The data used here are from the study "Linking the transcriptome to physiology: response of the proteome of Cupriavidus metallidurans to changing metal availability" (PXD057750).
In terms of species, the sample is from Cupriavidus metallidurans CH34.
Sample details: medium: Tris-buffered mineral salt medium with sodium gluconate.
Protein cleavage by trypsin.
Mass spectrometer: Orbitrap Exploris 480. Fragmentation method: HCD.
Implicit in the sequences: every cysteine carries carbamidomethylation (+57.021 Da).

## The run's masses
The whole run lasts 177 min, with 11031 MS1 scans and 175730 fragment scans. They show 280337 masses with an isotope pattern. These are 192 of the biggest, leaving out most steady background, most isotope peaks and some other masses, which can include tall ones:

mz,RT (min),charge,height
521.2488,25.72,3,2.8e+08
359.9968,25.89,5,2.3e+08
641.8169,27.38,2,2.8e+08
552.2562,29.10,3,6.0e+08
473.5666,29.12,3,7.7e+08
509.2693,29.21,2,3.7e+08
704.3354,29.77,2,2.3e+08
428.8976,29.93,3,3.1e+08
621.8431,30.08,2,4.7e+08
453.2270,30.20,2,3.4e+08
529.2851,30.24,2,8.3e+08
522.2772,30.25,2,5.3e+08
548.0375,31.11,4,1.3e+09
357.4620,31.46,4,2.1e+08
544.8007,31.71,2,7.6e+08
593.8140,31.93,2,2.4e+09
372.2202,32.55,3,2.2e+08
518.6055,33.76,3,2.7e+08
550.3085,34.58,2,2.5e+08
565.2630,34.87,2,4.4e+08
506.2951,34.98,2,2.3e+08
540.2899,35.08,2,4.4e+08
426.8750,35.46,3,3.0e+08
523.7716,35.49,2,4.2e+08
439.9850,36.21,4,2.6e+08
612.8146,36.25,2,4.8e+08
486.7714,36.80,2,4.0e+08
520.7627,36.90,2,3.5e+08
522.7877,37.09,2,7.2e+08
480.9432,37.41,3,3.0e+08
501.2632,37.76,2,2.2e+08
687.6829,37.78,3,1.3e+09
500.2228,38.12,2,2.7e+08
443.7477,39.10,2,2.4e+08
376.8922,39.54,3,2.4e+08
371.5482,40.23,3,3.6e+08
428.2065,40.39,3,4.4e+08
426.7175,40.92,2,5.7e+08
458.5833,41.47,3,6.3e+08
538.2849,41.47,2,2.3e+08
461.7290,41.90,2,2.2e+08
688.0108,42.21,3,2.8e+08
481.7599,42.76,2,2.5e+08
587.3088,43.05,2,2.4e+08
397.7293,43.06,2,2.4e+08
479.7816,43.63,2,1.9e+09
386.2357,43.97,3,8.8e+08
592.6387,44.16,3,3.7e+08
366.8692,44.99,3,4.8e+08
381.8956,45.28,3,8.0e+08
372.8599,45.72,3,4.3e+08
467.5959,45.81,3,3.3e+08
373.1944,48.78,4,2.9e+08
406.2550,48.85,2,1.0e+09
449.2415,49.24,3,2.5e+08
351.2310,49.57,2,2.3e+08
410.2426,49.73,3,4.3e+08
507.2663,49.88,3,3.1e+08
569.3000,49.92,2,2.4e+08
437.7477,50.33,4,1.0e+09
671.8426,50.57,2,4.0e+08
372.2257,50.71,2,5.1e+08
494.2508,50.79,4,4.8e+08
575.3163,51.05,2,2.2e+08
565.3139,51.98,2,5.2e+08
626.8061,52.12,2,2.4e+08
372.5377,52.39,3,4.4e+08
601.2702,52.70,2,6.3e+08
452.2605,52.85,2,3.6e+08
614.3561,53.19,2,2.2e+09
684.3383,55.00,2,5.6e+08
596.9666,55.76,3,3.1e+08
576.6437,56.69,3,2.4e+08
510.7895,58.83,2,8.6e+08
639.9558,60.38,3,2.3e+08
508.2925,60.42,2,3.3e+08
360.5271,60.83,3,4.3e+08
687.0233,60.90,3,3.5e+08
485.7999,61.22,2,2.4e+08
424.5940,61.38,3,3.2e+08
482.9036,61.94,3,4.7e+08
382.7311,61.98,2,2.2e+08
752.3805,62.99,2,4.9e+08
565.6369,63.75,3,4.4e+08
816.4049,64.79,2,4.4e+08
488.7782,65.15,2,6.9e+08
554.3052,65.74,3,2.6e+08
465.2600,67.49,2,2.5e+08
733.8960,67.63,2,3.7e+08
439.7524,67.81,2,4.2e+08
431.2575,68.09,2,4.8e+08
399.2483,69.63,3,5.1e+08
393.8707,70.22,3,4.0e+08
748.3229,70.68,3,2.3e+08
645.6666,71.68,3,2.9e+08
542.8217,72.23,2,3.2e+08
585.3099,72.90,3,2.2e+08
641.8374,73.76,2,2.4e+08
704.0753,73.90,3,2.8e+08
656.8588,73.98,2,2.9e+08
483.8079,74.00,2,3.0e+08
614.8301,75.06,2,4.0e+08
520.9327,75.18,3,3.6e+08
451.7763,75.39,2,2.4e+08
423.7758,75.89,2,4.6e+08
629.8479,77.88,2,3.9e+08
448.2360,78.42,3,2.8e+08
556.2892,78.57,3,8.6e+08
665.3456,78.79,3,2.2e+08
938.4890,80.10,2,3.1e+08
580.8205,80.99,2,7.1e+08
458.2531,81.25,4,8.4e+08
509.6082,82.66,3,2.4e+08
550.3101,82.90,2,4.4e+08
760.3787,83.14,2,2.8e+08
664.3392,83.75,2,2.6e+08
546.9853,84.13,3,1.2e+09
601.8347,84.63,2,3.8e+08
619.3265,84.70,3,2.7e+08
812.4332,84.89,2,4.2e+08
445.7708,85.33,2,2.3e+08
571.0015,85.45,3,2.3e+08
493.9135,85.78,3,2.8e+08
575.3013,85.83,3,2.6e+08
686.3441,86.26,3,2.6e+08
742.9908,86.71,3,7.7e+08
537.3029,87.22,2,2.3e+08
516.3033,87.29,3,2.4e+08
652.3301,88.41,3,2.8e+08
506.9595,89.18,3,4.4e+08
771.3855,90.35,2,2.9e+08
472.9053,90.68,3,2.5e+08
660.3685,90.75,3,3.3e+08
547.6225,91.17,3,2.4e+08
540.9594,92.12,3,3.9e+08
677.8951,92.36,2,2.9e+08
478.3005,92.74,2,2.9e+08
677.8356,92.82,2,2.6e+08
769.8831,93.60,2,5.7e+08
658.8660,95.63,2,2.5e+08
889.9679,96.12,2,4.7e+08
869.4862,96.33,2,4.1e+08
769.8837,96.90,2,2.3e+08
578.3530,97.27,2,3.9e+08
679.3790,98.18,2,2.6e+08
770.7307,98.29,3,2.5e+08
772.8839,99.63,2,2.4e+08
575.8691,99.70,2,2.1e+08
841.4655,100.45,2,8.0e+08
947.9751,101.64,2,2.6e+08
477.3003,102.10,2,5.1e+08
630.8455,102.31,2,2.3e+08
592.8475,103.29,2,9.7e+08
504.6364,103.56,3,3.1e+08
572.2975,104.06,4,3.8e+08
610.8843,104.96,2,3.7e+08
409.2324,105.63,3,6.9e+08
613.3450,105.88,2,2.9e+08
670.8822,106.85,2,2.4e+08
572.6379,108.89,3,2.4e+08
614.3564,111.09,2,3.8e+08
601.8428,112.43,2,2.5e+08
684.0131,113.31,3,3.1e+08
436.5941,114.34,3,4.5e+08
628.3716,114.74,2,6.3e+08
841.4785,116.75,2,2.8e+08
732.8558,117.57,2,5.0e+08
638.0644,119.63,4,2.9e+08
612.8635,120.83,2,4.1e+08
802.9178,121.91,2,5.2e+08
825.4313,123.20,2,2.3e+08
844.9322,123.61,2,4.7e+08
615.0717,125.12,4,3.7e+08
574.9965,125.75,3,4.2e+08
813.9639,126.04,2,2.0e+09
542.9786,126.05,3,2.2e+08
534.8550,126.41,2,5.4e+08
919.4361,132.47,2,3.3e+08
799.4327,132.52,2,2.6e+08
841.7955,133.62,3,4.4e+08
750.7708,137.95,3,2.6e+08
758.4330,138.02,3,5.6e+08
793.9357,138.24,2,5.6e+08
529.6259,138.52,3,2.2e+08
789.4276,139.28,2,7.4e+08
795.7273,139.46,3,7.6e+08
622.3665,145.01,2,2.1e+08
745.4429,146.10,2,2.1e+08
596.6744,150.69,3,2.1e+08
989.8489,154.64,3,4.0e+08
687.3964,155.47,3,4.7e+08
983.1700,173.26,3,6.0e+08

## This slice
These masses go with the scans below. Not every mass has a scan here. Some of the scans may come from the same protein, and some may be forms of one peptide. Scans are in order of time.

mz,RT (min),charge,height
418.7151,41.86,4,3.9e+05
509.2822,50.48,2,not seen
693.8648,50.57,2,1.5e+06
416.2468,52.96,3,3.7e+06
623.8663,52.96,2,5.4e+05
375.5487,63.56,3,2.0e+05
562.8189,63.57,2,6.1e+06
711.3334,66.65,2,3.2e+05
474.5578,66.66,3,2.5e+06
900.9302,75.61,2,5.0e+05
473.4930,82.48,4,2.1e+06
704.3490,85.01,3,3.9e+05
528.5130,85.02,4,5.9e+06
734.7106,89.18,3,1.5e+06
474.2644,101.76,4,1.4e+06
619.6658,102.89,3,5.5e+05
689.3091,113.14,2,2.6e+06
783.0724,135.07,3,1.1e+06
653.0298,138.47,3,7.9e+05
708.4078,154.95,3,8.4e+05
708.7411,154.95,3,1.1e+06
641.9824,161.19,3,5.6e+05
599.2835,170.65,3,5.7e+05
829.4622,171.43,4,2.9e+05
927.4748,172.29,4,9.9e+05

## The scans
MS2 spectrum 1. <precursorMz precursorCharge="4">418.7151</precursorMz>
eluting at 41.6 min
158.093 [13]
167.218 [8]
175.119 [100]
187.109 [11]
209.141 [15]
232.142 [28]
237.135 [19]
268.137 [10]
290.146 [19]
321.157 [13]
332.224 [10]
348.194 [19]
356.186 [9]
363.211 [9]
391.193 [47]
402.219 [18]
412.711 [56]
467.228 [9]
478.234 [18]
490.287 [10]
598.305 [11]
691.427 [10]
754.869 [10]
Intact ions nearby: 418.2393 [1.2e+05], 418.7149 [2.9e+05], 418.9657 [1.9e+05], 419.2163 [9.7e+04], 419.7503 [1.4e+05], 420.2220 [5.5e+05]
Likeliest peptide: HVHIAHEMLNVTDR
Confidence: almost certain
Not ruled out: none in contention
Source protein: NAD-dependent epimerase/dehydratase (Rmet_4804, Q1LDW0)
Peak labels:
158.093 → y1-NH3
175.119 → y1
209.141 → a2
237.135 → b2
290.146 → y2
348.194 → b6²⁺
356.186 → b3-H2O
391.193 → y3
412.711 → b7²⁺
478.234 → b8²⁺

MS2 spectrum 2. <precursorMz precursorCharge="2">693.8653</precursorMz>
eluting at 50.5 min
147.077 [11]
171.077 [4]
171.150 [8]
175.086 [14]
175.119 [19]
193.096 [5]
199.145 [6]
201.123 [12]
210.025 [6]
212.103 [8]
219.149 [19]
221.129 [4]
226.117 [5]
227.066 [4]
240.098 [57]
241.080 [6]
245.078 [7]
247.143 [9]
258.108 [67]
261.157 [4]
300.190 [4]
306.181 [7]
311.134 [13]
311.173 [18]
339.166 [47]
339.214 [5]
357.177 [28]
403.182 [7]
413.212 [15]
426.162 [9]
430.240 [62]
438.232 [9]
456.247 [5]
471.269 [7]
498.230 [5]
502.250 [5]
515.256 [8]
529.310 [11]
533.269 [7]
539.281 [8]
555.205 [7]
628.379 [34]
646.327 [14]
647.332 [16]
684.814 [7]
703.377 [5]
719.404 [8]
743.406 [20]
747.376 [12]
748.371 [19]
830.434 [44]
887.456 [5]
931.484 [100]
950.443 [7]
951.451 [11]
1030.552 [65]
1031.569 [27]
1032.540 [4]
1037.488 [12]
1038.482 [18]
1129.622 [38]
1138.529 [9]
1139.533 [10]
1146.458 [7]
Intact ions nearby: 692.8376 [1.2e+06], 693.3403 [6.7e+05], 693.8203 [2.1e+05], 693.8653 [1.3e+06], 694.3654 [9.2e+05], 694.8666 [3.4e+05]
Likeliest peptide: EQVVTSDVVPTGR
Confidence: almost certain
Not ruled out: none in contention
Source protein: NAD-dependent epimerase/dehydratase (Rmet_4804, Q1LDW0)
Peak labels:
171.150 → int VV-CO
175.119 → y1
199.145 → int VV
201.123 → int VT
240.098 → b2-H2O
241.080 → b2-NH3
258.108 → b2
300.190 → int VVT
306.181 → y6-NH3²⁺
339.166 → b3-H2O
357.177 → b3
403.182 → int VTSD
413.212 → y4-NH3
430.240 → y4
438.232 → b4-H2O
456.247 → b4
529.310 → y5
539.281 → b5-H2O
628.379 → y6
743.406 → y7
830.434 → y8
931.484 → y9
1030.552 → y10
1129.622 → y11

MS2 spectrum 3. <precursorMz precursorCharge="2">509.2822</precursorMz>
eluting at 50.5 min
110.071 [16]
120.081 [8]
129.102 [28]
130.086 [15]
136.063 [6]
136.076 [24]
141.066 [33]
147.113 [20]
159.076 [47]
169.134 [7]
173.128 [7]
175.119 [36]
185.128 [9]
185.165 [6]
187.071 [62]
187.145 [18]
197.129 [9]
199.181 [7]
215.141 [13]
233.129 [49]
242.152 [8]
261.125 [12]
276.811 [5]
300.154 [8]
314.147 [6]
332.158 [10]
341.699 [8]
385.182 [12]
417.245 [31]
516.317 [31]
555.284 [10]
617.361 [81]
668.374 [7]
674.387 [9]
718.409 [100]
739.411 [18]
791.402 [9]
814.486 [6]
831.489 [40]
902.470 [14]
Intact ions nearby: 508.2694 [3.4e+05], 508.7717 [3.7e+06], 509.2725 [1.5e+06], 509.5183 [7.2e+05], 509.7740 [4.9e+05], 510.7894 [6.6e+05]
Likeliest peptide: GELTTVIER
Confidence: almost certain
Not ruled out: none in contention
Source protein: NAD-dependent epimerase/dehydratase (Rmet_4804, Q1LDW0)
Peak labels:
159.076 → a2
175.119 → y1
187.071 → b2
187.145 → int LT-CO
197.129 → int LT-H2O
215.141 → int LT
300.154 → b3
417.245 → y3
516.317 → y4
617.361 → y5
718.409 → y6
831.489 → y7

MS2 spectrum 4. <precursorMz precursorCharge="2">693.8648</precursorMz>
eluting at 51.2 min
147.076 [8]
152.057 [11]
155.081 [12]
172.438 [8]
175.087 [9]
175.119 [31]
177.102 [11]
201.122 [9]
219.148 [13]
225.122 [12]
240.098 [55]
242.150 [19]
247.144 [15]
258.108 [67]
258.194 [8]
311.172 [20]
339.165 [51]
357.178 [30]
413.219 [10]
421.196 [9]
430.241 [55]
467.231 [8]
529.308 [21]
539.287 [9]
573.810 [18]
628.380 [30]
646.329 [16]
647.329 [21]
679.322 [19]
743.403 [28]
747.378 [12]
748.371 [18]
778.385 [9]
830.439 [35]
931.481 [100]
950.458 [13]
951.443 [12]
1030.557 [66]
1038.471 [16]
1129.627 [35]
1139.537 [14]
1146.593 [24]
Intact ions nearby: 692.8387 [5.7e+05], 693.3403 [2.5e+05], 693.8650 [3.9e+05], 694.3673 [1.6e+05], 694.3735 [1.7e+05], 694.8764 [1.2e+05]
The same precursor as scan 2. The peaks in common include that scan's y4, y5, y6, y7, y8, y9, y10 and y11.
Likeliest peptide: EQVVTSDVVPTGR
Confidence: almost certain
Not ruled out: none in contention
Source protein: NAD-dependent epimerase/dehydratase (Rmet_4804, Q1LDW0)
Peak labels:
175.119 → y1
201.122 → int VT
240.098 → b2-H2O
258.108 → b2
339.165 → b3-H2O
357.178 → b3
413.219 → y4-NH3
430.241 → y4
529.308 → y5
539.287 → b5-H2O
628.380 → y6
743.403 → y7
830.439 → y8
931.481 → y9
1030.557 → y10
1129.627 → y11

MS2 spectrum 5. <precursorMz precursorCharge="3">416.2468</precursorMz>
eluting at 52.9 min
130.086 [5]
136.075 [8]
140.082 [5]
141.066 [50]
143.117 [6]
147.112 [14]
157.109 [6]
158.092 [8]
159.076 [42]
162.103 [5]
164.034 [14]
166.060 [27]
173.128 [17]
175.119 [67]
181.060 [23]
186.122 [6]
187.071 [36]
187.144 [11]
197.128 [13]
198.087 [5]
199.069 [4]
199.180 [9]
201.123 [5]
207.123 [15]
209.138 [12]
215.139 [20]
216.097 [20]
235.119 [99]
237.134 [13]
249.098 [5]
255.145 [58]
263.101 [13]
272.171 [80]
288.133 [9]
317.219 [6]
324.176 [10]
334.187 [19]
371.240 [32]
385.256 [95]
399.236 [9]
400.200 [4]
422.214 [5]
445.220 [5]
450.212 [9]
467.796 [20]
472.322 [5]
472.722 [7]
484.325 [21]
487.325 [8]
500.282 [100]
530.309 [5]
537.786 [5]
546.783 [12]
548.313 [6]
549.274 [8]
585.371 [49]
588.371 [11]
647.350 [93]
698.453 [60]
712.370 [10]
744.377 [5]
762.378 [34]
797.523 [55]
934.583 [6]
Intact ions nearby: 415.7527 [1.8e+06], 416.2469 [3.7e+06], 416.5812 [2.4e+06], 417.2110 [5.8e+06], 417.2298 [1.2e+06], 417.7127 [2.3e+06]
Likeliest peptide: SQPHVITIVPR
Confidence: almost certain
Not ruled out: none in contention
Source protein: Transcriptional regulator, LysR family (Rmet_4033, Q1LG25)
Peak labels:
157.109 → y1-H2O
158.092 → y1-NH3
175.119 → y1
186.122 → y3²⁺
198.087 → b2-H2O
199.069 → b2-NH3
216.097 → b2
255.145 → y2-NH3
272.171 → y2
334.187 → int PHV
371.240 → y3
422.214 → a4
450.212 → b4
467.796 → y8²⁺
484.325 → y4
549.274 → b5
585.371 → y5
698.453 → y6
797.523 → y7
934.583 → y8
Probably mixed in: ADFDLPR (2+), giving b2 187.071, y3 385.256, y4 500.282, y5 647.350, y6 762.378

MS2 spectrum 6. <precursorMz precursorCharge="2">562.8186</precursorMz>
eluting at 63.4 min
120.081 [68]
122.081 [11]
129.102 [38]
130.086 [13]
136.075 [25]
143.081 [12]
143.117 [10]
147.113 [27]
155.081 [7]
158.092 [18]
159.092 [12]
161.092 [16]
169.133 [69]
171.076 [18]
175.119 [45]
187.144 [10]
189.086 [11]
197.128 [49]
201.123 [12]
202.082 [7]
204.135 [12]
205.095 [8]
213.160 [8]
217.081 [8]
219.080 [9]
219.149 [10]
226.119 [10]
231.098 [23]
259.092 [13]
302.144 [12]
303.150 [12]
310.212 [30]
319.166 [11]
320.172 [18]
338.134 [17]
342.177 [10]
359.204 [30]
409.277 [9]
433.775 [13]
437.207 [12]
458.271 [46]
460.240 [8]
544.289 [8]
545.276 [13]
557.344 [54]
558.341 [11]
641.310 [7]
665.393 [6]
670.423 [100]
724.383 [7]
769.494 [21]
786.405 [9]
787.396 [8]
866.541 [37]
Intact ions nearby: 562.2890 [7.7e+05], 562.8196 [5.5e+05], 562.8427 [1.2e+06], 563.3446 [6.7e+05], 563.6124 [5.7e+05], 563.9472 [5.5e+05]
Likeliest peptide: EEPVLVVPSR
Confidence: almost certain
Not ruled out: none in contention
Source protein: Transcriptional regulator, LysR family (Rmet_4033, Q1LG25)
Peak labels:
158.092 → y1-NH3
169.133 → int PV-CO
175.119 → y1
197.128 → int PV
213.160 → int VL
231.098 → a2
259.092 → b2
310.212 → int PVL
338.134 → b3-H2O
342.177 → y3-NH3
359.204 → y3
409.277 → int PVLV
433.775 → y8²⁺
437.207 → b4-H2O
458.271 → y4
557.344 → y5
670.423 → y6
769.494 → y7
866.541 → y8

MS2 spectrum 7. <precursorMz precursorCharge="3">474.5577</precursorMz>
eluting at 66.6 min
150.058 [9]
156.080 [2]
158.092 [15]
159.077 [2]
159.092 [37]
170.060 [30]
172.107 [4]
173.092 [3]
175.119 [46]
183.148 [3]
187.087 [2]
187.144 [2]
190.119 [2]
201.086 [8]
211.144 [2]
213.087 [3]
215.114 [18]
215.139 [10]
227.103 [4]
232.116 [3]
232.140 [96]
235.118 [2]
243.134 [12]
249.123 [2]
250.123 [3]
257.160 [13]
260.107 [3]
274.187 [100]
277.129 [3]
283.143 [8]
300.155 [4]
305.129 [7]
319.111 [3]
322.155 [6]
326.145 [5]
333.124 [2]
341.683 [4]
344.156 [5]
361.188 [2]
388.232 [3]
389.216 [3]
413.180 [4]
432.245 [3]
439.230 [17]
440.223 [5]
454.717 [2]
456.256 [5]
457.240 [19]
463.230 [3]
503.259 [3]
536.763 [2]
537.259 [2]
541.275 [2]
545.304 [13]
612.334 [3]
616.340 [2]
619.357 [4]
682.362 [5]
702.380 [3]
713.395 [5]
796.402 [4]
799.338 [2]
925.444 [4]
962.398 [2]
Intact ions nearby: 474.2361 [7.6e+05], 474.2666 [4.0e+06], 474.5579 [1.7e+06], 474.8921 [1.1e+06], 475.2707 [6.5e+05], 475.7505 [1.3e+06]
Likeliest peptide: WYFENHGVDVR
Confidence: almost certain
Not ruled out: none in contention
Source protein: NAD-dependent epimerase/dehydratase (Rmet_4804, Q1LDW0)
Peak labels:
158.092 → y1-NH3
159.092 → W immonium
175.119 → y1
257.160 → y2-NH3
274.187 → y2
322.155 → a2
341.683 → y6²⁺
389.216 → y3
454.717 → y8-NH3²⁺
463.230 → y8²⁺
536.763 → y9²⁺
545.304 → y5
682.362 → y6
796.402 → y7
925.444 → y8

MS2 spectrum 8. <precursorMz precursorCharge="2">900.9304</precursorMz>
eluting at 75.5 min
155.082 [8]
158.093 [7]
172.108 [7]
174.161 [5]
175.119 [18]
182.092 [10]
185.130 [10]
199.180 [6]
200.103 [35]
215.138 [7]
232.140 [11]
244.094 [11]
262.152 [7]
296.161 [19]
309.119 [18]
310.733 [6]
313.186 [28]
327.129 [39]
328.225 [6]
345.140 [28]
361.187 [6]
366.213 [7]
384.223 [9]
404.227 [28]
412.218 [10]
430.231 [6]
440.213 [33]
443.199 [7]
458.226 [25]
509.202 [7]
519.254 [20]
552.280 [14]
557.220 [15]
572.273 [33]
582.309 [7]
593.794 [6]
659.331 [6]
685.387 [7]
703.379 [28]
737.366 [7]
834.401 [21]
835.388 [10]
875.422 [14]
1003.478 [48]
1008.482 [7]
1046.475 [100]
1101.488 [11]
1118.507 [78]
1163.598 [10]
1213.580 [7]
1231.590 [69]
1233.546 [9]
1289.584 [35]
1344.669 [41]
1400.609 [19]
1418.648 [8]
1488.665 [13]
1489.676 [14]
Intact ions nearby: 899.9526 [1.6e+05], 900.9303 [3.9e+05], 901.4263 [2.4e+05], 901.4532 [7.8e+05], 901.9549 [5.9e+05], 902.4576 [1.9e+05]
Likeliest peptide: QAIAQGWPDSIDDSAAR
Confidence: almost certain
Not ruled out: none in contention
Source protein: NAD-dependent epimerase/dehydratase (Rmet_4804, Q1LDW0)
Peak labels:
158.093 → y1-NH3
172.108 → a2
175.119 → y1
182.092 → b2-H2O
200.103 → b2
296.161 → b3-NH3
313.186 → b3
366.213 → b4-H2O
384.223 → b4
404.227 → y4
519.254 → y5
552.280 → b6-NH3
737.366 → b7-H2O
834.401 → y8
1046.475 → y10
1289.584 → y12
1400.609 → y13-NH3
1488.665 → y14
1489.676 → y14+i
Probably mixed in: ENTIIIDGAGDASAIEGR (2+), giving y2 232.140, b2 244.094, b3 345.140, b4 458.226, y9 875.422, y11 1003.478, y12 1118.507, y13 1231.590, y14 1344.669

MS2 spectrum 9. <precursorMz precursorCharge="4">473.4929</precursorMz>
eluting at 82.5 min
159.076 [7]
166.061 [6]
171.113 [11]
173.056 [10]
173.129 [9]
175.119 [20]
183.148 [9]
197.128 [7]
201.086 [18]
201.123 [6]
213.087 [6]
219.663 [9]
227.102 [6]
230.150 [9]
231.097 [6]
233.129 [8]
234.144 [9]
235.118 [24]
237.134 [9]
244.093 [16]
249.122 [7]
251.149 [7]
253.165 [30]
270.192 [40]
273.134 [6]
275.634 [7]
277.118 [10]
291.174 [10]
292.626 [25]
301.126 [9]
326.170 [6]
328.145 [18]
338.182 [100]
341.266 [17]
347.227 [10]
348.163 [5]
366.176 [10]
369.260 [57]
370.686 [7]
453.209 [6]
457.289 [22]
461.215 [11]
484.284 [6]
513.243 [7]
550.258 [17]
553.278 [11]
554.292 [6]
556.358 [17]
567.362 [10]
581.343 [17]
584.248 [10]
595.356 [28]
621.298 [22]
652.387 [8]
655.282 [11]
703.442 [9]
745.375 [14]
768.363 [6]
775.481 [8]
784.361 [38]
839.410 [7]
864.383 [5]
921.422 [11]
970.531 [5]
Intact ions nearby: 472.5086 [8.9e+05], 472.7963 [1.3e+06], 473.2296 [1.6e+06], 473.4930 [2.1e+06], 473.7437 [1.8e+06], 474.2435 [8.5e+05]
Likeliest peptide: LRVPEFEVHYAPDYR
Confidence: almost certain
Not ruled out: none in contention
Source protein: NAD-dependent epimerase/dehydratase (Rmet_4804, Q1LDW0)
Peak labels:
175.119 → y1
197.128 → int VP
213.087 → int PD
227.102 → int PE
237.134 → int VH
249.122 → int EF-CO
253.165 → b2-NH3
270.192 → b2
275.634 → y4²⁺
277.118 → int EF
326.170 → int VPE
338.182 → y2
341.266 → a3
348.163 → int EVH-H2O
366.176 → int EVH
369.260 → b3
453.209 → y3
461.215 → y7²⁺
513.243 → int FEVH
550.258 → y4
567.362 → a5
595.356 → b5
621.298 → y5
784.361 → y6
921.422 → y7
970.531 → b8

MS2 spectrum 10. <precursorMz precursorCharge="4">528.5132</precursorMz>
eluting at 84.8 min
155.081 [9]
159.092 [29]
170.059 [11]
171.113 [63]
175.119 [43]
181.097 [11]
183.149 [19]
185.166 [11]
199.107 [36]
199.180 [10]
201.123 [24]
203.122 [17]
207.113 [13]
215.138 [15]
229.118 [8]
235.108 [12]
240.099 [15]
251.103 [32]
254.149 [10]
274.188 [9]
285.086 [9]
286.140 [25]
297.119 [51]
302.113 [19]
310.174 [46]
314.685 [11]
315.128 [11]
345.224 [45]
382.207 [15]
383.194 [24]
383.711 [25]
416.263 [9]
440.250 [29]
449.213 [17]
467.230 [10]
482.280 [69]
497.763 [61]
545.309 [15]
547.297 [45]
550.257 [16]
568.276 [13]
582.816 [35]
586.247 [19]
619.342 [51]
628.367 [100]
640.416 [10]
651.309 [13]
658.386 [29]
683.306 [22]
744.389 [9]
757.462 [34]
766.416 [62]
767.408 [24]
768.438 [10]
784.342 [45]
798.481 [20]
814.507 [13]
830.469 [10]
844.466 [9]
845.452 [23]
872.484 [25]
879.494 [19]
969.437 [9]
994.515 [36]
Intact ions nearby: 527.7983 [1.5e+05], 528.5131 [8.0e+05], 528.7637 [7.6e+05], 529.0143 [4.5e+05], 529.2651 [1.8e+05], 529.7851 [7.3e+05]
Likeliest peptide: TPPGGGTTDYAVDIFHHAVR
Confidence: almost certain
Not ruled out: none in contention
Source protein: NAD-dependent epimerase/dehydratase (Rmet_4804, Q1LDW0)
Peak labels:
155.081 → int PG
171.113 → a2
175.119 → y1
181.097 → b2-H2O
199.107 → b2
201.123 → int DI-CO
207.113 → int YA-CO
229.118 → int DI
235.108 → int YA
274.188 → y2
286.140 → int AVD
310.174 → y5²⁺
345.224 → y3
383.711 → y6²⁺
440.250 → y7²⁺
449.213 → b6-H2O
467.230 → b6
482.280 → y4
497.763 → y8²⁺
547.297 → y9²⁺
550.257 → b7-H2O
568.276 → b7
582.816 → y10²⁺
619.342 → y5
651.309 → b8-H2O
766.416 → y6
784.342 → b9
879.494 → y7
994.515 → y8

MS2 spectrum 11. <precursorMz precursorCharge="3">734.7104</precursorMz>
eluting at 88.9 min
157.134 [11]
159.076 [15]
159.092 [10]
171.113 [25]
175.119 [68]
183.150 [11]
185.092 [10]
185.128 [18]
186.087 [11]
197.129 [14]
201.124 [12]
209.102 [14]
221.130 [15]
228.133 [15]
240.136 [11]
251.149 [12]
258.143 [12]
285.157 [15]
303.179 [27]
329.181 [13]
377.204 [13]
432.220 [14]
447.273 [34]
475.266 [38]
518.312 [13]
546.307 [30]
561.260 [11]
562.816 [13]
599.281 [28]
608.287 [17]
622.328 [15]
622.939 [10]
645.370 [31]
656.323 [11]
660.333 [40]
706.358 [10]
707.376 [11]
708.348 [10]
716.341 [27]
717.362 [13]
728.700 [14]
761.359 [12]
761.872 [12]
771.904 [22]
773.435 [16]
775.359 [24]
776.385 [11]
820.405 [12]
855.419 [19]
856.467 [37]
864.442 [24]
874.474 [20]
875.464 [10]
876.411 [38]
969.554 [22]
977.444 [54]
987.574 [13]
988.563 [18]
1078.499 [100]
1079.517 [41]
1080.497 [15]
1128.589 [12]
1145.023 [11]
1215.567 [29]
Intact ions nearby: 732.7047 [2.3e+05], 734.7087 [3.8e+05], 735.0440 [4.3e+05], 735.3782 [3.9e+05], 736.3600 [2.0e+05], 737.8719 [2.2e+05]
Likeliest peptide: (-17.03)-QLLHAVQTLHTTTDVEEGAR
Confidence: almost certain
Not ruled out: none in contention
Source protein: DUF1844 domain-containing protein (Rmet_4833, Q1LDT1)
Peak labels:
171.113 → int AV
175.119 → y1
197.129 → a2
209.102 → int HA
228.133 → int VQ
251.149 → int LH
303.179 → y3
329.181 → int VQT
432.220 → y4
447.273 → a4
475.266 → b4
518.312 → a5
546.307 → b5
561.260 → y5
562.816 → b10²⁺
599.281 → y11-H2O²⁺
608.287 → y11²⁺
645.370 → b6
656.323 → y12-NH3²⁺
660.333 → y6
706.358 → y13-H2O²⁺
728.700 → p-H2O³⁺
771.904 → b14²⁺
773.435 → b7
775.359 → y7
820.405 → y15-NH3²⁺
855.419 → y16-H2O²⁺
856.467 → b8-H2O
864.442 → y16²⁺
874.474 → b8
876.411 → y8
969.554 → b9-H2O
977.444 → y9
987.574 → b9
1078.499 → y10
1215.567 → y11

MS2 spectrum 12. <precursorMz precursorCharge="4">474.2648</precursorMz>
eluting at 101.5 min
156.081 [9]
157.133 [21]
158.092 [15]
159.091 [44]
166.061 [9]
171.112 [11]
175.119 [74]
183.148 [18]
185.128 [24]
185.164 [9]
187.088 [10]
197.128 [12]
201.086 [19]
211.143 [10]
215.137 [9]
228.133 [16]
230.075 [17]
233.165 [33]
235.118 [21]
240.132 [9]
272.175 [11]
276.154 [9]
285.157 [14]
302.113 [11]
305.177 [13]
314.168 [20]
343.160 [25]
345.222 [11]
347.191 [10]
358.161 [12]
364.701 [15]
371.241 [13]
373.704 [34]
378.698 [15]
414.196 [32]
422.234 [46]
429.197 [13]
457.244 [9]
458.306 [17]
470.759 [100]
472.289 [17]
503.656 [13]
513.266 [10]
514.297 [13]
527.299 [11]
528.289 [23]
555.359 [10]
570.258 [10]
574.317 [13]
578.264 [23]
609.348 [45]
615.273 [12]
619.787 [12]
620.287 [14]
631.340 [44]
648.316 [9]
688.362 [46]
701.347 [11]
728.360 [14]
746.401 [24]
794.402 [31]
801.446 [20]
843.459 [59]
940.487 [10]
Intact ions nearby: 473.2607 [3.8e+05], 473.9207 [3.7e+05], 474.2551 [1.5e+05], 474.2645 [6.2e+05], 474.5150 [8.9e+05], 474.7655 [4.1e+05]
Likeliest peptide: LAELDWILPPHHTPVR
Confidence: almost certain
Not ruled out: none in contention
Source protein: Transcriptional regulator, LysR family (Rmet_4033, Q1LG25)
Peak labels:
157.133 → a2
158.092 → y1-NH3
159.091 → W immonium
175.119 → y1
183.148 → int LP-CO
185.128 → b2
197.128 → int PV
201.086 → int AE
211.143 → int LP
228.133 → y4-NH3²⁺
235.118 → int PH
302.113 → int DW
305.177 → y5²⁺
314.168 → b3
358.161 → int ELD
364.701 → y6-H2O²⁺
371.241 → y3
373.704 → y6²⁺
422.234 → y7²⁺
429.197 → int AELD
470.759 → y8²⁺
472.289 → y4
527.299 → y9²⁺
609.348 → y5
728.360 → b6
746.401 → y6
843.459 → y7

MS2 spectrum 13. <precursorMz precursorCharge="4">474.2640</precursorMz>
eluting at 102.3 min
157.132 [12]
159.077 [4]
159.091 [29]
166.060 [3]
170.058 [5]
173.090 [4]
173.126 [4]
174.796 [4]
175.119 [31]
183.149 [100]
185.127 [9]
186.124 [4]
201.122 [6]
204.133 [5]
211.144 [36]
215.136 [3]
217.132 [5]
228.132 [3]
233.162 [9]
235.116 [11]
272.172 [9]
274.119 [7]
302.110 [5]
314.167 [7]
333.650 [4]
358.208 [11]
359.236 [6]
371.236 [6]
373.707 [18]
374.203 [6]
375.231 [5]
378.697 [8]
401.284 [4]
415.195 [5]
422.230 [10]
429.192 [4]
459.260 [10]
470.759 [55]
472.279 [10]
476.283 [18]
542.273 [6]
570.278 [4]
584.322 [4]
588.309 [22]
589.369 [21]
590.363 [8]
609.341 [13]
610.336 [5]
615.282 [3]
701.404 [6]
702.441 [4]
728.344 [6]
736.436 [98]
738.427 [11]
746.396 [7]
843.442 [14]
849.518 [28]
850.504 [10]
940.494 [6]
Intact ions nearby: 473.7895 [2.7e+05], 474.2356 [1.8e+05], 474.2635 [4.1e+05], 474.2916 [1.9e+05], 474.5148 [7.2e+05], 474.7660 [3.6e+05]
Same precursor as scan 12. The peaks in common include that scan's y3, y4, y5, y6, y6²⁺, y7, y7²⁺ and y8²⁺.
Likeliest peptide: LAELDWILPPHHTPVR
Confidence: almost certain
Not ruled out: none in contention
Source protein: Transcriptional regulator, LysR family (Rmet_4033, Q1LG25)
Peak labels:
157.132 → a2
159.091 → W immonium
175.119 → y1
185.127 → b2
186.124 → y3²⁺
228.132 → y4-NH3²⁺
314.167 → b3
371.236 → y3
373.707 → y6²⁺
415.195 → int LDW
422.230 → y7²⁺
429.192 → int AELD
470.759 → y8²⁺
472.279 → y4
542.273 → b5
609.341 → y5
728.344 → b6
746.396 → y6
843.442 → y7
940.494 → y8

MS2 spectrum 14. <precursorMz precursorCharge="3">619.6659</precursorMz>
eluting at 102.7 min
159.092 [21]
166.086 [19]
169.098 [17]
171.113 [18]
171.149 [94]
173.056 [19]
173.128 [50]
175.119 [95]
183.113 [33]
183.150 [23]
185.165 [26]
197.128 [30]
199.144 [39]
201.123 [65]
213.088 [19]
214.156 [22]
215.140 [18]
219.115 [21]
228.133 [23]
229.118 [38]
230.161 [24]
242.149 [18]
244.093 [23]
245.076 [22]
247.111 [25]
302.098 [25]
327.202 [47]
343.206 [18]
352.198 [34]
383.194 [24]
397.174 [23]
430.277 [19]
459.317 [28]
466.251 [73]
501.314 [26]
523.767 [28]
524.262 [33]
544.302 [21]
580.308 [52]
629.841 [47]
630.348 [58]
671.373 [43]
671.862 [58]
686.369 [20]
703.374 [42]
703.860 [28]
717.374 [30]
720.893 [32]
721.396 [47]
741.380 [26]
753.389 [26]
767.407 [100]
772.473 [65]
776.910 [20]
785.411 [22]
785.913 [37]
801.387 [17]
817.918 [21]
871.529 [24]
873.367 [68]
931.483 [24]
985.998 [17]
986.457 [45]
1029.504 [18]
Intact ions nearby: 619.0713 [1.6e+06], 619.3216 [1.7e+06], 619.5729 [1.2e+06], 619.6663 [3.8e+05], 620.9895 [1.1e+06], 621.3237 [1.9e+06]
Likeliest peptide: RESQENELVTGLAAALR
Confidence: highly likely
Not ruled out: none in contention
Source protein: Transcriptional regulator, LysR family (Rmet_4033, Q1LG25)
Peak labels:
175.119 → y1
430.277 → y4
501.314 → y5
741.380 → b14-NH3²⁺
772.473 → y8
785.411 → b15²⁺
785.913 → b15²⁺+i
871.529 → y9
873.367 → b7
986.457 → b8

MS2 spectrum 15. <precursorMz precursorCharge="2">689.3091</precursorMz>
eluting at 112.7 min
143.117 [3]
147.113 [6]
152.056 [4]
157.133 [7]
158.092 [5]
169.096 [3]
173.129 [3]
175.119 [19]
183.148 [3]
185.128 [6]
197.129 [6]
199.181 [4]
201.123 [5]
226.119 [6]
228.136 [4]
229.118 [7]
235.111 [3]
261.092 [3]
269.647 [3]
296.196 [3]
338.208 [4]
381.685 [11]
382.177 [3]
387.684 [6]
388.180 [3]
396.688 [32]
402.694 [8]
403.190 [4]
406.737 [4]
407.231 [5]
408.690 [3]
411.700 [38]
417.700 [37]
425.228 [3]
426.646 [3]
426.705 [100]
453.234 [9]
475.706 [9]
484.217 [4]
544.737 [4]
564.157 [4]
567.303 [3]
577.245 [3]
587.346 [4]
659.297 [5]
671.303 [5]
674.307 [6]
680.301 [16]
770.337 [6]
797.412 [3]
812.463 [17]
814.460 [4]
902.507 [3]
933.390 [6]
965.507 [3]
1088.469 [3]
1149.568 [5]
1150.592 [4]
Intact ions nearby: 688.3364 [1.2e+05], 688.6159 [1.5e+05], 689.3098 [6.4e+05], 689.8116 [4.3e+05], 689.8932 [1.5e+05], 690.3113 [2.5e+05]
Likeliest peptide: no peptide assigned

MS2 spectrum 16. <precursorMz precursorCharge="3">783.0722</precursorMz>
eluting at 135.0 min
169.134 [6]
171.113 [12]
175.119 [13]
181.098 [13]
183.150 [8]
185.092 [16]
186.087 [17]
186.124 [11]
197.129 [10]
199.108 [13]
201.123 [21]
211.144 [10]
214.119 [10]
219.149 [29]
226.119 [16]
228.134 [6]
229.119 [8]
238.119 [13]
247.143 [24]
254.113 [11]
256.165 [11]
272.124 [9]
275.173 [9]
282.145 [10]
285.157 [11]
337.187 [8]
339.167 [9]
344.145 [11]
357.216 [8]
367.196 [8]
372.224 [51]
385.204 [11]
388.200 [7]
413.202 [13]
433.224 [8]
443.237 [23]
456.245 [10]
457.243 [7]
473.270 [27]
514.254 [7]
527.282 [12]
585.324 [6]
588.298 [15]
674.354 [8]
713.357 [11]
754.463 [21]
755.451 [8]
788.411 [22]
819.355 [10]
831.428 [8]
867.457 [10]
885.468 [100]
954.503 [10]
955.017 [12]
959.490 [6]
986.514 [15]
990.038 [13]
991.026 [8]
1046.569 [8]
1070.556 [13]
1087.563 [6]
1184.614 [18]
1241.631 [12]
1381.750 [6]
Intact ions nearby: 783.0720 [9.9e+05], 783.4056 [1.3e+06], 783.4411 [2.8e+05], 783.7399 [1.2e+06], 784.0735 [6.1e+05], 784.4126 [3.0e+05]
Likeliest peptide: VFWPSSIAAFGPTTPSIDTPQK
Confidence: almost certain
Not ruled out: none in contention
Source protein: NAD-dependent epimerase/dehydratase (Rmet_4804, Q1LDW0)
Peak labels:
171.113 → int PT-CO
181.098 → int PT-H2O
185.092 → int PS
199.108 → int PT
201.123 → int SI
219.149 → a2
226.119 → int PQ
228.134 → y4-H2O²⁺
229.119 → int ID
247.143 → b2
254.113 → int PSS-H2O
256.165 → int IAA
272.124 → int PSS
275.173 → y2
372.224 → y3
413.202 → int PSID
433.224 → b3
443.237 → y8²⁺
456.245 → y4-NH3
473.270 → y4
514.254 → int PSIDT
527.282 → int PSSIAA
588.298 → y5
788.411 → y7
867.457 → y8-H2O
885.468 → y8
959.490 → b9
986.514 → y9
1087.563 → y10
1184.614 → y11
1241.631 → y12

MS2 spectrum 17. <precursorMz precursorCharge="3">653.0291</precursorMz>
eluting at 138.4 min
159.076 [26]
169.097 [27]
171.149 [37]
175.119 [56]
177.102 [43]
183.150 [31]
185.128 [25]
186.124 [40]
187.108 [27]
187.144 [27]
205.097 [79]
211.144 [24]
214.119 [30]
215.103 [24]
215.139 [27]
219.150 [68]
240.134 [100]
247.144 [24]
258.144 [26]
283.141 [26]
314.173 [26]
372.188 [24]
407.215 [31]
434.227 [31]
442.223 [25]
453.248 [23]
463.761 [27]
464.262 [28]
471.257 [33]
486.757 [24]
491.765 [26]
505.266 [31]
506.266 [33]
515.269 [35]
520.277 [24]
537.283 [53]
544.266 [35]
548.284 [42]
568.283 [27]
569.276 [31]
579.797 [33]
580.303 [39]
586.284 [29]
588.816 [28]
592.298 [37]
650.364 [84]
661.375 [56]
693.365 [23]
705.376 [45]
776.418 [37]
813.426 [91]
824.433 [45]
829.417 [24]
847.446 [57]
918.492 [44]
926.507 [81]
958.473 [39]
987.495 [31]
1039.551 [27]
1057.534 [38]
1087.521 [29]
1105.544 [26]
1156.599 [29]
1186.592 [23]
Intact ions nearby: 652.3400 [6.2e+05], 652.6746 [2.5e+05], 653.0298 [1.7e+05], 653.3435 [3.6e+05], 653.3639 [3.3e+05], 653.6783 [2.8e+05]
Likeliest peptide: HGITQIYLLAAALSATGEK
Confidence: almost certain
Not ruled out: none in contention
Source protein: NAD-dependent epimerase/dehydratase (Rmet_4804, Q1LDW0)
Peak labels:
214.119 → int AAA
258.144 → y2-H2O
407.215 → b7²⁺
434.227 → y4
463.761 → b8²⁺
464.262 → b8²⁺+i
505.266 → y5
506.266 → int TQIY
537.283 → b5
592.298 → y6
650.364 → b6
705.376 → y7
776.418 → y8
813.426 → b7
847.446 → y9
918.492 → y10
926.507 → b8

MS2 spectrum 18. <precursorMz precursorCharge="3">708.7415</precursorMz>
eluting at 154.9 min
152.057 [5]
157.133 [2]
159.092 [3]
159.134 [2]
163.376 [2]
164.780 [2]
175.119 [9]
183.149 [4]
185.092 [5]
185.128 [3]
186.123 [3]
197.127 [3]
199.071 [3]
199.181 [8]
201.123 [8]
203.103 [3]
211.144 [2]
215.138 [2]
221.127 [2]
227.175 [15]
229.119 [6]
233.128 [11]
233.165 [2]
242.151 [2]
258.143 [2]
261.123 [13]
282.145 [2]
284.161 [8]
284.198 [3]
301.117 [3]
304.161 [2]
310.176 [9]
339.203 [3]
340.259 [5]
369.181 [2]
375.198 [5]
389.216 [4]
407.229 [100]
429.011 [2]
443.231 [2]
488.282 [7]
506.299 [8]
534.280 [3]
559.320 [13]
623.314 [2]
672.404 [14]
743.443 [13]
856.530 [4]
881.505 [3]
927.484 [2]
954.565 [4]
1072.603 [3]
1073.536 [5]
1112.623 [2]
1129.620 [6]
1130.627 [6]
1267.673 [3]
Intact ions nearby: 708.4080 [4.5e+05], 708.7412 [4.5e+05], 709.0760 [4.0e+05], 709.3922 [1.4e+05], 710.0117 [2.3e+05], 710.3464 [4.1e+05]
Likeliest peptide: ILIIGAN(+0.98)GQLGSELALALAER picked at isotope +1
Confidence: highly likely
Not ruled out: none in contention
Source protein: NAD-dependent epimerase/dehydratase (Rmet_4804, Q1LDW0)
Peak labels:
175.119 → y1
199.181 → a2
227.175 → b2
242.151 → int IGA
258.143 → int LGS
284.198 → int IIG
301.117 → int N(+0.98)GQ
304.161 → y2
340.259 → b3
375.198 → y3
488.282 → y4
559.320 → y5
672.404 → y6
743.443 → y7
856.530 → y8
881.505 → b9
1072.603 → y10
1129.620 → y11
1130.627 → y11+i

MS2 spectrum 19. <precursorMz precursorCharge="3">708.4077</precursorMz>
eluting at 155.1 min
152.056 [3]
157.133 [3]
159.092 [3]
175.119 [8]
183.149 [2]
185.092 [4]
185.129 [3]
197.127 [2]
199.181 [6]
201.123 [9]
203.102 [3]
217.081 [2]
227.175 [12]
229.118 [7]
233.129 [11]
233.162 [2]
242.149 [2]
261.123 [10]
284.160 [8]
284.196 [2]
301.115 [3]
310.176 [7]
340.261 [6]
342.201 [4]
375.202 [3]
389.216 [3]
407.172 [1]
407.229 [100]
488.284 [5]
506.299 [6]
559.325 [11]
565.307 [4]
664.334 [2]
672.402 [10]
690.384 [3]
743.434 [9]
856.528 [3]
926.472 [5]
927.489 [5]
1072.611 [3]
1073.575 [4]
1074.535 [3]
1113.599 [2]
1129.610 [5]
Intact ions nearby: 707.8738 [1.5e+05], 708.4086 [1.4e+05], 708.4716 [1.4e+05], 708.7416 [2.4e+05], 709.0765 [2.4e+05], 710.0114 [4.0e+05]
Likeliest peptide: ILIIGAN(+0.98)GQLGSELALALAER
Confidence: highly likely
Not ruled out: none in contention
Source protein: NAD-dependent epimerase/dehydratase (Rmet_4804, Q1LDW0)
Peak labels:
175.119 → y1
199.181 → a2
227.175 → b2
242.149 → int IGA
284.196 → int IIG
301.115 → int N(+0.98)GQ
340.261 → b3
375.202 → y3
488.284 → y4
559.325 → y5
565.307 → y11²⁺
672.402 → y6
743.434 → y7
856.528 → y8
1072.611 → y10
1129.610 → y11

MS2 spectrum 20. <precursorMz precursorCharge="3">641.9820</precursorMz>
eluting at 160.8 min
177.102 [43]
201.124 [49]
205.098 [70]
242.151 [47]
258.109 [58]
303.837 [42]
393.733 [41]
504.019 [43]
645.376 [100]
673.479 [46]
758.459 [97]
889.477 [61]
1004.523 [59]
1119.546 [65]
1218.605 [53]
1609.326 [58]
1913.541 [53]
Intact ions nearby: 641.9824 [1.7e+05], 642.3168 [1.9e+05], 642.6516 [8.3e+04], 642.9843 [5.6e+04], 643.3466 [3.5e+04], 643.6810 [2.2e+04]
Likeliest peptide: FGLQEMVDDMLDNLRK
Confidence: highly likely
Not ruled out: none in contention
Source protein: NAD-dependent epimerase/dehydratase (Rmet_4804, Q1LDW0)
Peak labels:
177.102 → a2
205.098 → b2
242.151 → int LQ
258.109 → int QE
645.376 → y5
758.459 → y6
889.477 → y7
1004.523 → y8
1119.546 → y9
1218.605 → y10

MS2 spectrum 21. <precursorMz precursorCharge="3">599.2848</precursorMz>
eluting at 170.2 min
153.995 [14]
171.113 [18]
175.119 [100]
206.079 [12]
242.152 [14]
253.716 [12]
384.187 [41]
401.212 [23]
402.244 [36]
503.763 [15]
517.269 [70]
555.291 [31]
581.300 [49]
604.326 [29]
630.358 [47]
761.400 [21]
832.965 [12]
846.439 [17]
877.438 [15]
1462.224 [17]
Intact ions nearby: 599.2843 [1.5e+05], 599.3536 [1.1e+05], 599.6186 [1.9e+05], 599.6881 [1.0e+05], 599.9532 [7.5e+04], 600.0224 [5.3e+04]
Likeliest peptide: FGLQEMVDDMLDNLR
Confidence: highly likely
Not ruled out: none in contention
Source protein: NAD-dependent epimerase/dehydratase (Rmet_4804, Q1LDW0)
Peak labels:
171.113 → int GL
175.119 → y1
242.152 → int LQ
402.244 → y3
517.269 → y4
630.358 → y5
761.400 → y6

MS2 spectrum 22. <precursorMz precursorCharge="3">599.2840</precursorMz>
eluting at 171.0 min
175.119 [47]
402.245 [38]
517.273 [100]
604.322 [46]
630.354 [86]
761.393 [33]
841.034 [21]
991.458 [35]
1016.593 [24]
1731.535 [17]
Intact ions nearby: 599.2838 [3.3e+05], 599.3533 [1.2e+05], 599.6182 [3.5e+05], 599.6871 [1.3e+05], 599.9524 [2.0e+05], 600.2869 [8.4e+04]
Same precursor as scan 21. Recurring here: that scan's y1, y3, y4, y5 and y6.
Likeliest peptide: FGLQEMVDDMLDNLR
Confidence: highly likely
Not ruled out: none in contention
Source protein: NAD-dependent epimerase/dehydratase (Rmet_4804, Q1LDW0)
Peak labels:
175.119 → y1
402.245 → y3
517.273 → y4
630.354 → y5
761.393 → y6
991.458 → y8

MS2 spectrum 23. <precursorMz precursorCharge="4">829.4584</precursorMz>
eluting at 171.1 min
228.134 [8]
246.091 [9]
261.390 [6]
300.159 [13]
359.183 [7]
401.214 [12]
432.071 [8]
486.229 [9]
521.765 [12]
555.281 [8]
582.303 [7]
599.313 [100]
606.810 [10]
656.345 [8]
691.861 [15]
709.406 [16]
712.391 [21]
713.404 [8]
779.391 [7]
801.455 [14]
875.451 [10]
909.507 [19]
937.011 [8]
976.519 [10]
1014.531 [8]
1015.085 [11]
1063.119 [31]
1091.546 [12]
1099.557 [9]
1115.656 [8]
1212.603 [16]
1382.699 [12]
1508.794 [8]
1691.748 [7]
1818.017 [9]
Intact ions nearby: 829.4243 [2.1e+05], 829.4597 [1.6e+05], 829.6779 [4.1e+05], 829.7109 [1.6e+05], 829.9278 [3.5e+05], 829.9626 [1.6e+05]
Likeliest peptide: TINTMFALAGVAPPLPIVETYSVKPMATLLR
Confidence: about even
Not ruled out: none in contention
Source protein: Transcriptional regulator, LysR family (Rmet_4033, Q1LG25), if the peptide is right
Peak labels:
228.134 → int AGV
779.391 → b7
801.455 → y7
909.507 → y16²⁺
1063.119 → y19²⁺
1115.656 → y10
1508.794 → y13
1818.017 → y16
Probably mixed in: LALEGDKGELGEVAIMNLADALDTYIPTPER (4+), giving y3 401.214, y5 599.313, y6 712.391, b12 1212.603

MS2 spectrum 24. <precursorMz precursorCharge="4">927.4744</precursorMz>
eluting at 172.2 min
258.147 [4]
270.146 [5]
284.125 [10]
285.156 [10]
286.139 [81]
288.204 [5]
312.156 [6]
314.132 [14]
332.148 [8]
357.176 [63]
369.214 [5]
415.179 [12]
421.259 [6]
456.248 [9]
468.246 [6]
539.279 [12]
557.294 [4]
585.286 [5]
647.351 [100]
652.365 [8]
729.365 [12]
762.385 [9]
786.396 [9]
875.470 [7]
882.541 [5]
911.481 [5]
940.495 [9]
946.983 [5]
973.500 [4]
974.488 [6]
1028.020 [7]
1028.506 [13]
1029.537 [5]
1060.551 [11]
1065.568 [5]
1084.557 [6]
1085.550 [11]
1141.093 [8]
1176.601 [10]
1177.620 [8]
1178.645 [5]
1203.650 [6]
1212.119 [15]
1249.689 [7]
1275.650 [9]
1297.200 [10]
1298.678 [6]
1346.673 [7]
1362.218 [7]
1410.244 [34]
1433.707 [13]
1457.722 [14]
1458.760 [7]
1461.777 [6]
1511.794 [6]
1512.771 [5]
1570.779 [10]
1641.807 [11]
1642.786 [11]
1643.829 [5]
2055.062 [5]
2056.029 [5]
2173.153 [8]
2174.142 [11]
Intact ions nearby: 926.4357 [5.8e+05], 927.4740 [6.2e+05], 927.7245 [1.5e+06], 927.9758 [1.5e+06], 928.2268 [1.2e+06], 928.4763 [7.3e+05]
Likeliest peptide: DAVAVTETTPEGLAALIYHIAHSASQGQLDPEFVR
Confidence: almost certain
Not ruled out: none in contention
Source protein: DUF1844 domain-containing protein (Rmet_4833, Q1LDT1)
Peak labels:
258.147 → a3
284.125 → int PEG
286.139 → b3
332.148 → int TET
357.176 → b4
421.259 → y3
456.248 → b5
468.246 → int PEGLA
539.279 → b6-H2O
557.294 → b6
647.351 → y5
762.385 → y6
875.470 → y7
940.495 → y26³⁺
1028.020 → y18²⁺
1060.551 → y9
1084.557 → y19²⁺
1141.093 → y20²⁺
1176.601 → y21²⁺
1212.119 → y22²⁺
1275.650 → y11
1297.200 → y24²⁺
1346.673 → y12
1410.244 → y26²⁺
1433.707 → y13
1570.779 → y14
1641.807 → y15
1643.829 → b32²⁺

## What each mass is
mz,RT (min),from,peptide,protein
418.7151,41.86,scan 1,HVHIAHEMLNVTDR,NAD-dependent epimerase/dehydratase (Q1LDW0)
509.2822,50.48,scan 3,GELTTVIER,NAD-dependent epimerase/dehydratase (Q1LDW0)
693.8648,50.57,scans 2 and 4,EQVVTSDVVPTGR,NAD-dependent epimerase/dehydratase (Q1LDW0)
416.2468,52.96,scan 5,SQPHVITIVPR,"Transcriptional regulator, LysR family (Q1LG25)"
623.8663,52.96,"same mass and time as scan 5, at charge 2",SQPHVITIVPR,"Transcriptional regulator, LysR family (Q1LG25)"
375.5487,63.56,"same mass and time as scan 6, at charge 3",EEPVLVVPSR,"Transcriptional regulator, LysR family (Q1LG25)"
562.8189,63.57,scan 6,EEPVLVVPSR,"Transcriptional regulator, LysR family (Q1LG25)"
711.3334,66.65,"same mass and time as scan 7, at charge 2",WYFENHGVDVR,NAD-dependent epimerase/dehydratase (Q1LDW0)
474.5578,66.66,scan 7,WYFENHGVDVR,NAD-dependent epimerase/dehydratase (Q1LDW0)
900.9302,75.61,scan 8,QAIAQGWPDSIDDSAAR,NAD-dependent epimerase/dehydratase (Q1LDW0)
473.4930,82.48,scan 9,LRVPEFEVHYAPDYR,NAD-dependent epimerase/dehydratase (Q1LDW0)
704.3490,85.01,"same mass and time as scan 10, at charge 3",TPPGGGTTDYAVDIFHHAVR,NAD-dependent epimerase/dehydratase (Q1LDW0)
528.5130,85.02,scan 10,TPPGGGTTDYAVDIFHHAVR,NAD-dependent epimerase/dehydratase (Q1LDW0)
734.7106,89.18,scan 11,(-17.03)-QLLHAVQTLHTTTDVEEGAR,DUF1844 domain-containing protein (Q1LDT1)
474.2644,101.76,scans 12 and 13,LAELDWILPPHHTPVR,"Transcriptional regulator, LysR family (Q1LG25)"
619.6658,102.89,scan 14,RESQENELVTGLAAALR,"Transcriptional regulator, LysR family (Q1LG25)"
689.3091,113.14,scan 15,unlabelled,-
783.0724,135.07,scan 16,VFWPSSIAAFGPTTPSIDTPQK,NAD-dependent epimerase/dehydratase (Q1LDW0)
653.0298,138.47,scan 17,HGITQIYLLAAALSATGEK,NAD-dependent epimerase/dehydratase (Q1LDW0)
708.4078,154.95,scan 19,ILIIGAN(+0.98)GQLGSELALALAER,NAD-dependent epimerase/dehydratase (Q1LDW0)
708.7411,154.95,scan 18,ILIIGAN(+0.98)GQLGSELALALAER picked at isotope +1,NAD-dependent epimerase/dehydratase (Q1LDW0)
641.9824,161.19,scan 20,FGLQEMVDDMLDNLRK,NAD-dependent epimerase/dehydratase (Q1LDW0)
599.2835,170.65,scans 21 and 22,FGLQEMVDDMLDNLR,NAD-dependent epimerase/dehydratase (Q1LDW0)
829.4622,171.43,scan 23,TINTMFALAGVAPPLPIVETYSVKPMATLLR (uncertain),"Transcriptional regulator, LysR family (Q1LG25), if the peptide is right"
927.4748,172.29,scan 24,DAVAVTETTPEGLAALIYHIAHSASQGQLDPEFVR,DUF1844 domain-containing protein (Q1LDT1)

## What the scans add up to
- Scans 1, 2, 3, 4, 7, 8, 9, 10, 16, 17, 18, 19, 20, 21 and 22: 12 peptides of NAD-dependent epimerase/dehydratase (Rmet_4804, Q1LDW0). These scans cover residues 11-31, 35-89, 117-138, 160-170, 182-201, 262-293 and 302-317 of its 333 residues.
- Scans 5, 6, 12, 13 and 14: 4 peptides of Transcriptional regulator, LysR family (Rmet_4033, Q1LG25). These scans cover residues 193-202, 217-232, 265-275 and 307-323 of its 326 residues. Scan 23 may belong here too.
- Scans 11 and 24: 2 peptides of DUF1844 domain-containing protein (Rmet_4833, Q1LDT1). These scans cover residues 4-38 and 64-83 of its 104 residues.